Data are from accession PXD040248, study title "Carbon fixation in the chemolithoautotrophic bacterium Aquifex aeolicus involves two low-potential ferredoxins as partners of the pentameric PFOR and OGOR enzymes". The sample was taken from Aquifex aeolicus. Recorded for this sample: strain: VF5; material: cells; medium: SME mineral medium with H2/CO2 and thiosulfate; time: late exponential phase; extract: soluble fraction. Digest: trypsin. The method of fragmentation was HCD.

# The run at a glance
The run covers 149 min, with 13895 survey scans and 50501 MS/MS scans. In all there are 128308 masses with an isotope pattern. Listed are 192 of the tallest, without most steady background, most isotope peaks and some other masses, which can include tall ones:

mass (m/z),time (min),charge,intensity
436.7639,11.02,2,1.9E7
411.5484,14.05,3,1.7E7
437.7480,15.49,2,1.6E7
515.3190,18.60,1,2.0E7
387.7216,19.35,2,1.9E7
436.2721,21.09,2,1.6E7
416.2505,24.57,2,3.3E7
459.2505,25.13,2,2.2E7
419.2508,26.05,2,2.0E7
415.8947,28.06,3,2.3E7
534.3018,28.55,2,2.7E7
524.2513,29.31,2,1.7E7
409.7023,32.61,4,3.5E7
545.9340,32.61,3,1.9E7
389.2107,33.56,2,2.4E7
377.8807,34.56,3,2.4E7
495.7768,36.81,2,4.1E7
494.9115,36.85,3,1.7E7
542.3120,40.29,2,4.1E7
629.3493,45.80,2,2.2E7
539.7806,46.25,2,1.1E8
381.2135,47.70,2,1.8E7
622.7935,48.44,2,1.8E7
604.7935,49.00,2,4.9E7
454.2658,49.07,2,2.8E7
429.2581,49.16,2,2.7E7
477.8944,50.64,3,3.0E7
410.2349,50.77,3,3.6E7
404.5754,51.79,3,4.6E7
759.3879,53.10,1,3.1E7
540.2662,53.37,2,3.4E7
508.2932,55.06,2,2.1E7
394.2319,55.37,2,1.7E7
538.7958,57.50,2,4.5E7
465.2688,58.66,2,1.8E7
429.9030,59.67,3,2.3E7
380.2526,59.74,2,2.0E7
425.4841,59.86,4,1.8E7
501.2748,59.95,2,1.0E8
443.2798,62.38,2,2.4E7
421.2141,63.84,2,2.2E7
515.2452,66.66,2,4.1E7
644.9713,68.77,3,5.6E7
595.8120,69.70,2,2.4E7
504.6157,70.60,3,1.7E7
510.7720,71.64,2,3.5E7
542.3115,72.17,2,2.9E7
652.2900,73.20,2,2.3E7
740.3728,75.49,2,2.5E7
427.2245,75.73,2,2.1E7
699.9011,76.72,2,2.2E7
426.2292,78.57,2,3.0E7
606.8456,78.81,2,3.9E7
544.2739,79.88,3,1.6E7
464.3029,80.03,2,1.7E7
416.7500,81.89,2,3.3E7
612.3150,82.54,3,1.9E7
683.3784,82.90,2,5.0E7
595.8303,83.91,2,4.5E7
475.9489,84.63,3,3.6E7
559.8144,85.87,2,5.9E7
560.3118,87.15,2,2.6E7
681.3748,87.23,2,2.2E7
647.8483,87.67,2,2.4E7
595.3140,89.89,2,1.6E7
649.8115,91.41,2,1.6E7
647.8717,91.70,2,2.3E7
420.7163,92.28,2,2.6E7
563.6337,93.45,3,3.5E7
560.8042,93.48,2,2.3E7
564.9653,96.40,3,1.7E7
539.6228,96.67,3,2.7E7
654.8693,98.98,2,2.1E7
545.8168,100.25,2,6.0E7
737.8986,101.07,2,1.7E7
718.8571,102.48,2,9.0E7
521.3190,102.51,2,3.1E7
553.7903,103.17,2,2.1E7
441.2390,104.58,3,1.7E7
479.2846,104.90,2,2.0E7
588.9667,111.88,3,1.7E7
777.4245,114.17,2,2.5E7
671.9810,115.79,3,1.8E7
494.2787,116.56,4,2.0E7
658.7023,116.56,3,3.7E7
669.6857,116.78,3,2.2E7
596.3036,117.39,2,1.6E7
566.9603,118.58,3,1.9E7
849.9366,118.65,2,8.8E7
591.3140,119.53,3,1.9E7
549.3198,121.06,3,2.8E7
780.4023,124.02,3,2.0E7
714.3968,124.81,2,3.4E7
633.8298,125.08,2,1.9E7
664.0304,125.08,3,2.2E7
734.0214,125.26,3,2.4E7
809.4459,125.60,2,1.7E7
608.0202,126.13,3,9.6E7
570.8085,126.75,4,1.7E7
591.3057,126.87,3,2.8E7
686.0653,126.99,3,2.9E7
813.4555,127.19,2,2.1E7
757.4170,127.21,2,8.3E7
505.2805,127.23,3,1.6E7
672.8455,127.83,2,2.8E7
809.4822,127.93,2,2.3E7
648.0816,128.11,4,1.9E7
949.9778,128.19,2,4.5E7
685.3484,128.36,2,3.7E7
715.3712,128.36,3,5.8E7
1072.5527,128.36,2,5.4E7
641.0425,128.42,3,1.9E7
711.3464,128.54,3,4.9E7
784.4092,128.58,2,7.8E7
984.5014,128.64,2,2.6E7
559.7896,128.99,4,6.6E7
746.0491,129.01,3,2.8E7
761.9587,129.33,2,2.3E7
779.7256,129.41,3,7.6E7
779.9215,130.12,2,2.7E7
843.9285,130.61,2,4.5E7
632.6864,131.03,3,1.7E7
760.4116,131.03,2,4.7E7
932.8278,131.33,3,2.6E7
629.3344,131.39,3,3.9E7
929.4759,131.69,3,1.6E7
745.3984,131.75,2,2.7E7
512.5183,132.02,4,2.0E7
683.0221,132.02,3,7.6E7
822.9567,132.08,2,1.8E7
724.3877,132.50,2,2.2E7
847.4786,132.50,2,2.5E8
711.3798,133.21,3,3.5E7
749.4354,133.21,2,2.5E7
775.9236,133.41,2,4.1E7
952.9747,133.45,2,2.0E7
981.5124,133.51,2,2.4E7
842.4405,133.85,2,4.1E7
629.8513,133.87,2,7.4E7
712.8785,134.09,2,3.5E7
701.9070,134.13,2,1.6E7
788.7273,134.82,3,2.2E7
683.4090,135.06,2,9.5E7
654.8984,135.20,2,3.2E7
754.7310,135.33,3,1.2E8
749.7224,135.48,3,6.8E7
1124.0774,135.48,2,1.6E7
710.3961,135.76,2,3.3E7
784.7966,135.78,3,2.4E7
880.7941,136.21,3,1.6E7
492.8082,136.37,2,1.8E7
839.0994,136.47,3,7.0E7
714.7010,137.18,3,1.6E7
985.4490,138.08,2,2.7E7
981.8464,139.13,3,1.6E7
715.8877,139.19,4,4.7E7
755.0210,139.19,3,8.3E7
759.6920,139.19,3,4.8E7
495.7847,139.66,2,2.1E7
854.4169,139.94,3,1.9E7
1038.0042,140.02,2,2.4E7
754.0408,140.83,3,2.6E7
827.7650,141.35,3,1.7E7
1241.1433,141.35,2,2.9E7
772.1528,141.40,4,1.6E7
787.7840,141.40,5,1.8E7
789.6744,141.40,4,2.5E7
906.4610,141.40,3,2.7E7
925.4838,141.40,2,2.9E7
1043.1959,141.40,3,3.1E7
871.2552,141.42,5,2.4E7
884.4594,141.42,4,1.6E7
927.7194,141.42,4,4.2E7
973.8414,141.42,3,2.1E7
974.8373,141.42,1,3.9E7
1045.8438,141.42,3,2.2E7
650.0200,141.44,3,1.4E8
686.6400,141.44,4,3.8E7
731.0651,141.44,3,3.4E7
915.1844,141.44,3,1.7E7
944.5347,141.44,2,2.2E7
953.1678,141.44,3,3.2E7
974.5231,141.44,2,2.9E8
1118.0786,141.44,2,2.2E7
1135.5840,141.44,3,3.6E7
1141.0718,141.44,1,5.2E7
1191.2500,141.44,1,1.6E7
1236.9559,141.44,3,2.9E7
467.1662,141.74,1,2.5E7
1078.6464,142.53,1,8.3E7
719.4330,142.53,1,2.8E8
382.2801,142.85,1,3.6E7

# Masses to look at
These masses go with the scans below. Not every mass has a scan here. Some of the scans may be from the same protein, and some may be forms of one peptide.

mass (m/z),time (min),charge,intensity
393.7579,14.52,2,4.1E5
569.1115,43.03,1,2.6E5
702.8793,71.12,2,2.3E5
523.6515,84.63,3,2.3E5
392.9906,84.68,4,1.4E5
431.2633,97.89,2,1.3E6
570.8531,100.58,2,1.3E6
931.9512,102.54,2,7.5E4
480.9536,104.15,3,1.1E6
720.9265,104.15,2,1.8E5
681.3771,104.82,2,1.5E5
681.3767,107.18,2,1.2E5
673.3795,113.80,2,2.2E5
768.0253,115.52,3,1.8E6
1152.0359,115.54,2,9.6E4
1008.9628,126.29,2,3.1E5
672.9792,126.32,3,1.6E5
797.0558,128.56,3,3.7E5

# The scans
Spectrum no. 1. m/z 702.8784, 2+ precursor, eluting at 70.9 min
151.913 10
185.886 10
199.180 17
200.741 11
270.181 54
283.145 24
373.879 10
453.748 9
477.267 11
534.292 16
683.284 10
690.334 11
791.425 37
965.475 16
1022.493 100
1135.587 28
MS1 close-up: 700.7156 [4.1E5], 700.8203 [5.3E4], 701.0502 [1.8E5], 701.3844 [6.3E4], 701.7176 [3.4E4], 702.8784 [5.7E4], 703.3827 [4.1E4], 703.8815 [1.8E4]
Top candidate: VGIIGC[Propionamide]GTVGTGTAK
Conf.: 0.40
Alternatives: anything else (0.60)
Peak labels: 477.267 is y5+, 534.292 is y6+, 791.425 is y9+, 965.475 is y10+, 1022.493 is y11+, 1135.587 is y12+, 270.181 is b3+

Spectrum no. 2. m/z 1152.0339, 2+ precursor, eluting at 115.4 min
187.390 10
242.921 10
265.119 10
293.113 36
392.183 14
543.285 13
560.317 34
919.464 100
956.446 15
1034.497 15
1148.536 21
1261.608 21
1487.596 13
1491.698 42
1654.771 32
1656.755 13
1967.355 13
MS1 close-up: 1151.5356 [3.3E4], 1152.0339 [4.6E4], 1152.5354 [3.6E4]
Top candidate: YEVANAYTELNDPFDQKER with an M+1 precursor
Conf.: 0.90
Alternatives: YEVAN[Deamidated]AYTELNDPFDQKER (0.05)
Either deamidation, or the instrument picked a heavier isotope.
Peak labels (top candidate): 560.317 is y4+, 919.464 is y7+, 1034.497 is y8+, 1148.536 is y9+, 1261.608 is y10+, 1491.698 is y12+, 1654.771 is y13+, 293.113 is b2+, 392.183 is b3+, 543.285 is y4-NH3+, 265.119 is a2+

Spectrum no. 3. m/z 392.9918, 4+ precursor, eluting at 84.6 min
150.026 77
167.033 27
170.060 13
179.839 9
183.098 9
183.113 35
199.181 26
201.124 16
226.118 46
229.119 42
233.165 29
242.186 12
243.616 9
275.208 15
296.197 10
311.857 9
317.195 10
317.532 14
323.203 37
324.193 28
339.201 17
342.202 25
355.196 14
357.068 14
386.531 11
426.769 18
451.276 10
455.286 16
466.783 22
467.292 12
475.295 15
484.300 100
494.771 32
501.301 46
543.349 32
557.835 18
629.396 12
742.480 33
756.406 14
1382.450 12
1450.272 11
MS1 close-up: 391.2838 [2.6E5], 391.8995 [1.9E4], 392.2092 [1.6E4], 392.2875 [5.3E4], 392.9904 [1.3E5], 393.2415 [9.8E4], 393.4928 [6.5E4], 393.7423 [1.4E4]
Top candidate: EVILFPQLKPEKK
Conf.: 0.99
Peak labels: 275.208 is y2+, 501.301 is y4+, 629.396 is y5+, 742.480 is y6+, 484.300 is y8++, 323.203 is y8+++, 557.835 is y9++, 229.119 is b2+, 342.202 is b3+, 455.286 is b4+, 426.769 is y7-H2O++, 475.295 is y8-H2O++, 324.193 is b3-H2O+, 201.124 is a2+, 226.118 is int(PQ), 242.186 is int(LK), 339.201 is int(PQL), 355.196 is int(KPE)

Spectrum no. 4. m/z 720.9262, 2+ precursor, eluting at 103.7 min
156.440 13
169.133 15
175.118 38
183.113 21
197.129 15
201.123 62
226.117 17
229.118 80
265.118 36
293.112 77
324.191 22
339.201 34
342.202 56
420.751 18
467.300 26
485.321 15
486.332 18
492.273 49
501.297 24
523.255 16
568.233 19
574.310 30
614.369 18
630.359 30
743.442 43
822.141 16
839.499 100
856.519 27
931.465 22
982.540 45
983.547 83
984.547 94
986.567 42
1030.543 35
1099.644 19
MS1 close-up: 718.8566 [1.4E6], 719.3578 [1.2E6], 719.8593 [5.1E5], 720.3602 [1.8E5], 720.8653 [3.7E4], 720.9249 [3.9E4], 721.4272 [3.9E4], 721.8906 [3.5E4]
Relative to scan 3, this peptide measures about 128.10 Da lighter. The peaks in common include scan 3's b2+ and b3+. Shifted by that mass: scan 3's y5+ to 501.297 (y4+ here).
Top candidate: EVILFPQLKPEK
Conf.: 0.90
Peak labels: 501.297 is y4+, 839.499 is y7+, 986.567 is y8+, 1099.644 is y9+, 229.118 is b2+, 342.202 is b3+, 324.191 is b3-H2O+, 201.123 is a2+, 339.201 is int(PQL), 467.300 is int(PQLK)

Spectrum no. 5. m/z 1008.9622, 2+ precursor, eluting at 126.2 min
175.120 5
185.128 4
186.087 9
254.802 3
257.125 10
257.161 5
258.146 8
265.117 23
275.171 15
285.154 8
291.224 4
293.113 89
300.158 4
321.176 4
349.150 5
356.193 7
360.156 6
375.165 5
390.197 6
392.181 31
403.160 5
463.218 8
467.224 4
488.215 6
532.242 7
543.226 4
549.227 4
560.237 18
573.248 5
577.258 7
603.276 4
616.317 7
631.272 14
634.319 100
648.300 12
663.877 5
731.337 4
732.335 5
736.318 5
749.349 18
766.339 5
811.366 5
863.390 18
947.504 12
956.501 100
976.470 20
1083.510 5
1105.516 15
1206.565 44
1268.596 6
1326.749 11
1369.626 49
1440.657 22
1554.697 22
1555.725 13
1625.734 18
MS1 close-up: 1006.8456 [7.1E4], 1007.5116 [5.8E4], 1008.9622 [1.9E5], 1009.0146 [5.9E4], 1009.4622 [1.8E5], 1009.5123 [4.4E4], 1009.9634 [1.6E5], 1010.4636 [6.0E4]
Top candidate: YEVANAYTELNDPFDQK
Conf.: 0.99
Peak labels: 275.171 is y2+, 390.197 is y3+, 634.319 is y5+, 749.349 is y6+, 863.390 is y7+, 976.470 is y8+, 1105.516 is y9+, 1206.565 is y10+, 1369.626 is y11+, 1440.657 is y12+, 1554.697 is y13+, 1625.734 is y14+, 293.113 is b2+, 392.181 is b3+, 463.218 is b4+, 577.258 is b5+, 648.300 is b6+, 811.366 is b7+, 257.161 is y2-H2O+, 258.146 is y2-NH3+, 616.317 is y5-H2O+, 731.337 is y6-H2O+, 560.237 is b5-NH3+, 631.272 is b6-NH3+, 265.117 is a2+, 186.087 is int(AN), 257.125 is int(ANA), 285.154 is int(VAN), 300.158 is int(EVA), 349.150 is int(NAY), 356.193 is int(VANA), 360.156 is int(DPF), 488.215 is int(PFDQ)

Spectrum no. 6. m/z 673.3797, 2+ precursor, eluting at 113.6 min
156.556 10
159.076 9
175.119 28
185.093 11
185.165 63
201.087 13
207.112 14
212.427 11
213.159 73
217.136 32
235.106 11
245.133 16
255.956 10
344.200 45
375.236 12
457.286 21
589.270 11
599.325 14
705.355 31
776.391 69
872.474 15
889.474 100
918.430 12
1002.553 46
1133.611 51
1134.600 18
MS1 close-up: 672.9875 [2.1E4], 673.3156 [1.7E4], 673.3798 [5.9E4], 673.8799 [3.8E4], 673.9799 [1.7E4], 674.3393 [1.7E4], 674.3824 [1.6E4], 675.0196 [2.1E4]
Top candidate: LVMILANTDSIR
Conf.: 0.99
Peak labels: 175.119 is y1+, 375.236 is y3+, 705.355 is y6+, 776.391 is y7+, 889.474 is y8+, 1002.553 is y9+, 1133.611 is y10+, 213.159 is b2+, 344.200 is b3+, 457.286 is b4+, 185.165 is a2+, 217.136 is int(MI-CO), 245.133 is int(MI)

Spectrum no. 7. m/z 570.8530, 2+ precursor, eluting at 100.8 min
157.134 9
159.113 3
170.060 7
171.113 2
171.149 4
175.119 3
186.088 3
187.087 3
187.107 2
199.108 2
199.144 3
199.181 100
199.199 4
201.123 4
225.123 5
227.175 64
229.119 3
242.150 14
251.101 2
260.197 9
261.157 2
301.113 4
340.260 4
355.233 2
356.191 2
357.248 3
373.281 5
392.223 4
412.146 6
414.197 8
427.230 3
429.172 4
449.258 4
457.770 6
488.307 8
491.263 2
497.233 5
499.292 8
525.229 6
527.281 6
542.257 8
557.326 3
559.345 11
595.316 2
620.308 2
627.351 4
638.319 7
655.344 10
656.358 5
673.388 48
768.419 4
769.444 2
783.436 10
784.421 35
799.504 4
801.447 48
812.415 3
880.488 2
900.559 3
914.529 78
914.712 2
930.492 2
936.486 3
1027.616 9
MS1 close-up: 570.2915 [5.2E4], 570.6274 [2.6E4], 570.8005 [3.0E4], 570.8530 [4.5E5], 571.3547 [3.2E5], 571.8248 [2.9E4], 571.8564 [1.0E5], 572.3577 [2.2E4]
Top candidate: LLIQNADLIK
Conf.: 0.99
Peak labels: 260.197 is y2+, 373.281 is y3+, 488.307 is y4+, 559.345 is y5+, 673.388 is y6+, 801.447 is y7+, 914.529 is y8+, 457.770 is y8++, 1027.616 is y9+, 227.175 is b2+, 340.260 is b3+, 768.419 is b7+, 656.358 is y6-NH3+, 783.436 is y7-H2O+, 784.421 is y7-NH3+, 392.223 is y7-H2O++, 449.258 is y8-NH3++, 199.181 is a2+, 186.088 is int(NA), 201.123 is int(DL-CO), 229.119 is int(DL), 242.150 is int(IQ), 301.113 is int(NAD), 355.233 is int(LIQ), 356.191 is int(IQN), 414.197 is int(NADL), 427.230 is int(IQNA), 429.172 is int(QNAD)

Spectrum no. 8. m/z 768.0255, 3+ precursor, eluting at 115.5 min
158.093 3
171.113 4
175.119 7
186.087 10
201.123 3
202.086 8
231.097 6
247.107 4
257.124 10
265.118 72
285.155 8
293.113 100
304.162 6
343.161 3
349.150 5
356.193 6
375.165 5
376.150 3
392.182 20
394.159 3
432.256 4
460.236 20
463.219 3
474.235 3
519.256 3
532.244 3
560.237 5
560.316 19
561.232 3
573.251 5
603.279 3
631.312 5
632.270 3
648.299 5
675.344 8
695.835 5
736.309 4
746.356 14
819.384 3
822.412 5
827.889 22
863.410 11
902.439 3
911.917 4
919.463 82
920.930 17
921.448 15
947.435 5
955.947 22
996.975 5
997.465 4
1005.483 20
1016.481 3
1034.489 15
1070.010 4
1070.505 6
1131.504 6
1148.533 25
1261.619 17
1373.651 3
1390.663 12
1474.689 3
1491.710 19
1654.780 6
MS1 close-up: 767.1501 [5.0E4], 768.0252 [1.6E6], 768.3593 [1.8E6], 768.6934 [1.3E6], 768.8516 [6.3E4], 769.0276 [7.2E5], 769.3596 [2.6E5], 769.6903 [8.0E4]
Compared with scan 5, the neutral mass is about 285.14 Da heavier. Recurring here: that scan's b2+, b3+, b4+ and b6+. Moved by the same mass: that scan's y2+ to 560.316 (y4+ here), y3+ to 675.344 (y5+ here), y5+ to 919.463 (y7+ here), y6+ to 1034.489 (y8+ here), y7+ to 1148.533 (y9+ here).
Top candidate: YEVANAYTELNDPFDQKER
Conf.: 0.99
Peak labels: 175.119 is y1+, 304.162 is y2+, 432.256 is y3+, 560.316 is y4+, 675.344 is y5+, 822.412 is y6+, 919.463 is y7+, 460.236 is y7++, 1034.489 is y8+, 1148.533 is y9+, 1261.619 is y10+, 631.312 is y10++, 1390.663 is y11+, 695.835 is y11++, 1491.710 is y12+, 746.356 is y12++, 1654.780 is y13+, 827.889 is y13++, 863.410 is y14++, 955.947 is y16++, 1005.483 is y17++, 1070.010 is y18++, 293.113 is b2+, 392.182 is b3+, 463.219 is b4+, 648.299 is b6+, 158.093 is y1-NH3+, 902.439 is y7-NH3+, 1016.481 is y8-H2O+, 1131.504 is y9-NH3+, 1474.689 is y12-NH3+, 819.384 is y13-NH3++, 911.917 is y15-NH3++, 947.435 is y16-NH3++, 996.975 is y17-NH3++, 560.237 is b5-NH3+, 265.118 is a2+, 171.113 is int(VA), 186.087 is int(AN), 231.097 is int(TE), 257.124 is int(ANA), 285.155 is int(VAN), 343.161 is int(LND), 349.150 is int(NAY), 356.193 is int(VANA), 376.150 is int(YTE-H2O), 394.159 is int(YTE), 519.256 is int(FDQK), 1070.505 is y18++ isotope

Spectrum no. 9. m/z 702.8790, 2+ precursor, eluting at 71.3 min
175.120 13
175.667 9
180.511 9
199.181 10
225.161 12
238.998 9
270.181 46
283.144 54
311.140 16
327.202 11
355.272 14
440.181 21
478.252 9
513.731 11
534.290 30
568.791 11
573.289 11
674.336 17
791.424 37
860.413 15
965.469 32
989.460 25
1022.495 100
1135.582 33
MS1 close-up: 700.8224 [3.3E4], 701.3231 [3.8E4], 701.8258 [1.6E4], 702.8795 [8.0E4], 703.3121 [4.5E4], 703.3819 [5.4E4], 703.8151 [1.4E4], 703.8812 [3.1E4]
Top candidate: VGIIGC[Propionamide]GTVGTGTAK
Conf.: 0.40
Alternatives: anything else (0.60)
Peak labels: 534.290 is y6+, 791.424 is y9+, 965.469 is y10+, 1022.495 is y11+, 1135.582 is y12+, 270.181 is b3+

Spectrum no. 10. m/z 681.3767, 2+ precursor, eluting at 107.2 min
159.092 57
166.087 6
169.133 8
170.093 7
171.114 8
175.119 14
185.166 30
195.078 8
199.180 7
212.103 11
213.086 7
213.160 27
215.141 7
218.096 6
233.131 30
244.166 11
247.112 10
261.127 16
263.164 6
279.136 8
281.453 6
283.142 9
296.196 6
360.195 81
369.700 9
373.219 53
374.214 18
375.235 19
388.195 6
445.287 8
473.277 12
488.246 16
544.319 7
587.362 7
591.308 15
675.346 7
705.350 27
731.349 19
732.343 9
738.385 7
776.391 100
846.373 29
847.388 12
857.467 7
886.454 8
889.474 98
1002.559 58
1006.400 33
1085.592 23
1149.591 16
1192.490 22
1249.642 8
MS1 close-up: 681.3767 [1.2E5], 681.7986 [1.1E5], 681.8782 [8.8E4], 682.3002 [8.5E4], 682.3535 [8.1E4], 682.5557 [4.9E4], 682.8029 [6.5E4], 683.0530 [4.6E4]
Against scan 6, this peptide measures about 15.99 Da heavier. Recurring here: that scan's b2+, y1+, y3+, y6+, y7+, y8+ and y9+. Moved by the same mass: scan 6's b3+ to 360.195, b4+ to 473.277, y10+ to 1149.591.
Top candidate: LVM[Oxidation]ILANTDSIR
Conf.: 0.99
Peak labels: 175.119 is y1+, 375.235 is y3+, 591.308 is y5+, 705.350 is y6+, 776.391 is y7+, 889.474 is y8+, 1002.559 is y9+, 1149.591 is y10+, 213.160 is b2+, 360.195 is b3+, 473.277 is b4+, 1085.592 is y10-CH4SO+, 296.196 is b3-CH4SO+, 185.166 is a2+, 445.287 is a4+, 233.131 is int(M[Oxidation]I-CO), 247.112 is int(VM[Oxidation]), 261.127 is int(M[Oxidation]I)
Probable second peptide in the scan: AVWC[Carbamidomethyl]DGWDPTR [z=2] - 171.114 is b2+, 373.219 is y3+, 488.246 is y4+, 731.349 is y6+, 846.373 is y7+, 1006.400 is y8+, 1192.490 is y9+

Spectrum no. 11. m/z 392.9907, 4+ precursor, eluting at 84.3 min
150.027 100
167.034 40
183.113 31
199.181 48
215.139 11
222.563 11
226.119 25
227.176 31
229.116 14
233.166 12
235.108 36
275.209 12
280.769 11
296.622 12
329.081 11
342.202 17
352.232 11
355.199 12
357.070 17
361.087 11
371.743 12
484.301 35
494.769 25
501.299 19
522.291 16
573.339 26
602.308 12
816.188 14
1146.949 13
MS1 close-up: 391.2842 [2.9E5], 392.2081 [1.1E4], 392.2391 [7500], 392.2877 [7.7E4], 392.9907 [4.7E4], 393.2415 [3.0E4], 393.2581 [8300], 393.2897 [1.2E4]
The same precursor as scan 3 and at about the same time. The peaks in common include scan 3's b2+, b3+, y2+, y4+ and y8++.
Top candidate: EVILFPQLKPEKK
Conf.: 0.99
Peak labels: 275.209 is y2+, 501.299 is y4+, 371.743 is y6++, 484.301 is y8++, 229.116 is b2+, 342.202 is b3+

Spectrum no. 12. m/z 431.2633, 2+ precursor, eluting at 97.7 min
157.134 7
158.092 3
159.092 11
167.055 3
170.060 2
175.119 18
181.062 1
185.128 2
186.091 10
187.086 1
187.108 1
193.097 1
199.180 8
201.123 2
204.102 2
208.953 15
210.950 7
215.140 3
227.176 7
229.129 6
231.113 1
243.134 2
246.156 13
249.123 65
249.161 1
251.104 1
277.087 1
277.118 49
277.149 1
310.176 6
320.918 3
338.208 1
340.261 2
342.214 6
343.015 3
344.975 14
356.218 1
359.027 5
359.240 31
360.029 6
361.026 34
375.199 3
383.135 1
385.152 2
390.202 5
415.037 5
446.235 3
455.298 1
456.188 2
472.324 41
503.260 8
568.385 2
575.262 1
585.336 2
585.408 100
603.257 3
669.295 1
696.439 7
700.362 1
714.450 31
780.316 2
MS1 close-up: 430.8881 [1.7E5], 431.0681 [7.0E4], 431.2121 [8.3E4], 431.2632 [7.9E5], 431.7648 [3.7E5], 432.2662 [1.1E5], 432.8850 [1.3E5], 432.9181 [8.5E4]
Top candidate: FELIIAR
Conf.: 0.99
Peak labels: 175.119 is y1+, 246.156 is y2+, 359.240 is y3+, 472.324 is y4+, 585.408 is y5+, 714.450 is y6+, 277.118 is b2+, 390.202 is b3+, 158.092 is y1-NH3+, 229.129 is y2-NH3+, 342.214 is y3-NH3+, 455.298 is y4-NH3+, 568.385 is y5-NH3+, 696.439 is y6-H2O+, 249.123 is a2+, 157.134 is int(IA-CO), 185.128 is int(IA), 199.180 is int(LI-CO), 215.140 is int(EL-CO), 227.176 is int(LI), 243.134 is int(EL), 338.208 is int(ELI-H2O), 340.261 is int(LII), 356.218 is int(ELI)

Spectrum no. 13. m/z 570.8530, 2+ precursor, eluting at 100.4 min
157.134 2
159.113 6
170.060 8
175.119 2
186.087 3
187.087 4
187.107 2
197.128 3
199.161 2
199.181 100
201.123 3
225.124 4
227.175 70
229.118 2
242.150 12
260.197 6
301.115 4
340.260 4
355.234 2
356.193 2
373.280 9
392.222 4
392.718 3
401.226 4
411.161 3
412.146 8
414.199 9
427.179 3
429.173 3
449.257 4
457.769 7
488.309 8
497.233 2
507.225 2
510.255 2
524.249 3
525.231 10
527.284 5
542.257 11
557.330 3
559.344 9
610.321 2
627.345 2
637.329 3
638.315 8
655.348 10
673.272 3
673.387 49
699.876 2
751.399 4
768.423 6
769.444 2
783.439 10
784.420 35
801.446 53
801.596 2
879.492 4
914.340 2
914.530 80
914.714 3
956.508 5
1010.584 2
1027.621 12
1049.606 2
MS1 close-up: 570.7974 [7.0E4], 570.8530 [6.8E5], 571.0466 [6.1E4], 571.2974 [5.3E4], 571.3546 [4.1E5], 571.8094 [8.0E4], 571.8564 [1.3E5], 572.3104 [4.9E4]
The same precursor as scan 7 and at about the same time. Recurring here: scan 7's y3+, y4+, y5+, y6+, y7+, y8+, y8++ and y9+.
Top candidate: LLIQNADLIK
Conf.: 0.99
Peak labels: 260.197 is y2+, 373.280 is y3+, 488.309 is y4+, 559.344 is y5+, 673.387 is y6+, 801.446 is y7+, 401.226 is y7++, 914.530 is y8+, 457.769 is y8++, 1027.621 is y9+, 227.175 is b2+, 340.260 is b3+, 768.423 is b7+, 783.439 is y7-H2O+, 784.420 is y7-NH3+, 392.222 is y7-H2O++, 392.718 is y7-NH3++, 449.257 is y8-NH3++, 1010.584 is y9-NH3+, 751.399 is b7-NH3+, 199.181 is a2+, 186.087 is int(NA), 201.123 is int(DL-CO), 229.118 is int(DL), 242.150 is int(IQ), 301.115 is int(NAD), 355.234 is int(LIQ), 356.193 is int(IQN), 414.199 is int(NADL), 429.173 is int(QNAD)

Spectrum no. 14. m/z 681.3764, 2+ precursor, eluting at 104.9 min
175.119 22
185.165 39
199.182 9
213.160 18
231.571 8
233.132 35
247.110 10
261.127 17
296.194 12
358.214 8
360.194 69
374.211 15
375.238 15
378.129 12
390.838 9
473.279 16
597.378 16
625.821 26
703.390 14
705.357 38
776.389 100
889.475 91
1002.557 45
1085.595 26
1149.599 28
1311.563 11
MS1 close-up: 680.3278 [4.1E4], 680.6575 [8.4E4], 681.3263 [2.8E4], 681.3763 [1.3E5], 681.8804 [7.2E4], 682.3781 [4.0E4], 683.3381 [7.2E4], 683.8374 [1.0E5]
Same precursor as scan 10, but 2 min earlier. Recurring here: that scan's b4+, y1+, y3+, y6+, y7+, y8+, y9+ and y10+.
Top candidate: LVM[Oxidation]ILANTDSIR
Conf.: 0.99
Peak labels: 175.119 is y1+, 375.238 is y3+, 705.357 is y6+, 776.389 is y7+, 889.475 is y8+, 1002.557 is y9+, 1149.599 is y10+, 213.160 is b2+, 360.194 is b3+, 473.279 is b4+, 1085.595 is y10-CH4SO+, 296.194 is b3-CH4SO+, 185.165 is a2+, 233.132 is int(M[Oxidation]I-CO), 247.110 is int(VM[Oxidation]), 261.127 is int(M[Oxidation]I), 374.211 is int(M[Oxidation]IL)

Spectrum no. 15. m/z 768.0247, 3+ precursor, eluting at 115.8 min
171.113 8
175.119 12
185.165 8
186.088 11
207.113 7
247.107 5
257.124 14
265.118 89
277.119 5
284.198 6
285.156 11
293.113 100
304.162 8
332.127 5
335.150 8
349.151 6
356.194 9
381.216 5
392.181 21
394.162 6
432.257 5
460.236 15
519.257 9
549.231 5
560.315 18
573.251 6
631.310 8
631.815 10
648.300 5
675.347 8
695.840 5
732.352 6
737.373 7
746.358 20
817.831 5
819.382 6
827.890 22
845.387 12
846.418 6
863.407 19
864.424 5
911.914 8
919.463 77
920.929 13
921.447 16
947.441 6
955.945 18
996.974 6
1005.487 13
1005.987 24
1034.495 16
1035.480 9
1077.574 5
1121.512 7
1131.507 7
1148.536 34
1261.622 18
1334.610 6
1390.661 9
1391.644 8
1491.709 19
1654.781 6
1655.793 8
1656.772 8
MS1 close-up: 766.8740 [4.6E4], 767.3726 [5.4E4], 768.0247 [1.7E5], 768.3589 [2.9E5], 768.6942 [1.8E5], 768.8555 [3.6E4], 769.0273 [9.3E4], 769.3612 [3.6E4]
The same precursor as scan 8 and at about the same time. The peaks in common include that scan's y11++, y12+, y12++, y13+, y13++, y14++, y16++ and y17++.
Top candidate: YEVANAYTELNDPFDQKER
Conf.: 0.99
Peak labels: 175.119 is y1+, 304.162 is y2+, 432.257 is y3+, 560.315 is y4+, 675.347 is y5+, 919.463 is y7+, 460.236 is y7++, 1034.495 is y8+, 1148.536 is y9+, 1261.622 is y10+, 631.310 is y10++, 1390.661 is y11+, 695.840 is y11++, 1491.709 is y12+, 746.358 is y12++, 1654.781 is y13+, 827.890 is y13++, 863.407 is y14++, 955.945 is y16++, 1005.487 is y17++, 293.113 is b2+, 392.181 is b3+, 648.300 is b6+, 1131.507 is y9-NH3+, 819.382 is y13-NH3++, 911.914 is y15-NH3++, 947.441 is y16-NH3++, 996.974 is y17-NH3++, 265.118 is a2+, 171.113 is int(VA), 186.088 is int(AN), 257.124 is int(ANA), 285.156 is int(VAN), 349.151 is int(NAY), 356.194 is int(VANA), 394.162 is int(YTE), 519.257 is int(FDQK), 631.815 is y10++ isotope, 1005.987 is y17++ isotope, 1655.793 is y13+ isotope

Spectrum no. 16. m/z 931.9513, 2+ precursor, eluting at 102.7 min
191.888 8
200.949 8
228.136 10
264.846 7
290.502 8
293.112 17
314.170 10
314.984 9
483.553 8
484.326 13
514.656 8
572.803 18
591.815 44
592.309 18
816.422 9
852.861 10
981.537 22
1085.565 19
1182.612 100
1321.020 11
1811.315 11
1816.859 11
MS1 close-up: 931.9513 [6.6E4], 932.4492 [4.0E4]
Top candidate: ALEYGM[Oxidation]PPTAGEGIGIDR
Conf.: 0.60
Alternatives: anything else (0.40)
Peak labels: 816.422 is y8+, 1085.565 is y11+, 1182.612 is y12+, 591.815 is y12++, 314.170 is b3+, 228.136 is int(GIG), 293.112 is int(EY)

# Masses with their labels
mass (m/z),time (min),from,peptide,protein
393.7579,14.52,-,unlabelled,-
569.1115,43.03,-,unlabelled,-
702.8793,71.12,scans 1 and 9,VGIIGC[Propionamide]GTVGTGTAK (only a guess),"thrA, if the peptide is right"
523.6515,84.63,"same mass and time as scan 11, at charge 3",EVILFPQLKPEKK,lysS
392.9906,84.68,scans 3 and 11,EVILFPQLKPEKK,lysS
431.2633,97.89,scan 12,FELIIAR,lysS
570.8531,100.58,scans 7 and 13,LLIQNADLIK,thrA
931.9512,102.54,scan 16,ALEYGM[Oxidation]PPTAGEGIGIDR (uncertain),"lysS, if the peptide is right"
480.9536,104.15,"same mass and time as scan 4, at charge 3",EVILFPQLKPEK,lysS
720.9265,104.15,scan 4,EVILFPQLKPEK,lysS
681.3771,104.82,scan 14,LVM[Oxidation]ILANTDSIR,lysS
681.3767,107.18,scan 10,LVM[Oxidation]ILANTDSIR,lysS
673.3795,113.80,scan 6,LVMILANTDSIR,lysS
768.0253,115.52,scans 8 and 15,YEVANAYTELNDPFDQKER,lysS
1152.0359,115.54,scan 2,YEVANAYTELNDPFDQKER with an M+1 precursor,lysS
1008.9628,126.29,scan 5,YEVANAYTELNDPFDQK,lysS
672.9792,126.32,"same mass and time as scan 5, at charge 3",YEVANAYTELNDPFDQK,lysS
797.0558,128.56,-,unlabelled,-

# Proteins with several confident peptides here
- Scans 2, 3, 4, 5, 6, 8, 10, 11, 12, 14 and 15: 6 peptides of Lysine--tRNA ligase (lysS, O67258). These scans cover residues 500-525 and 568-592 of its 597 residues. Scan 16 may belong here too.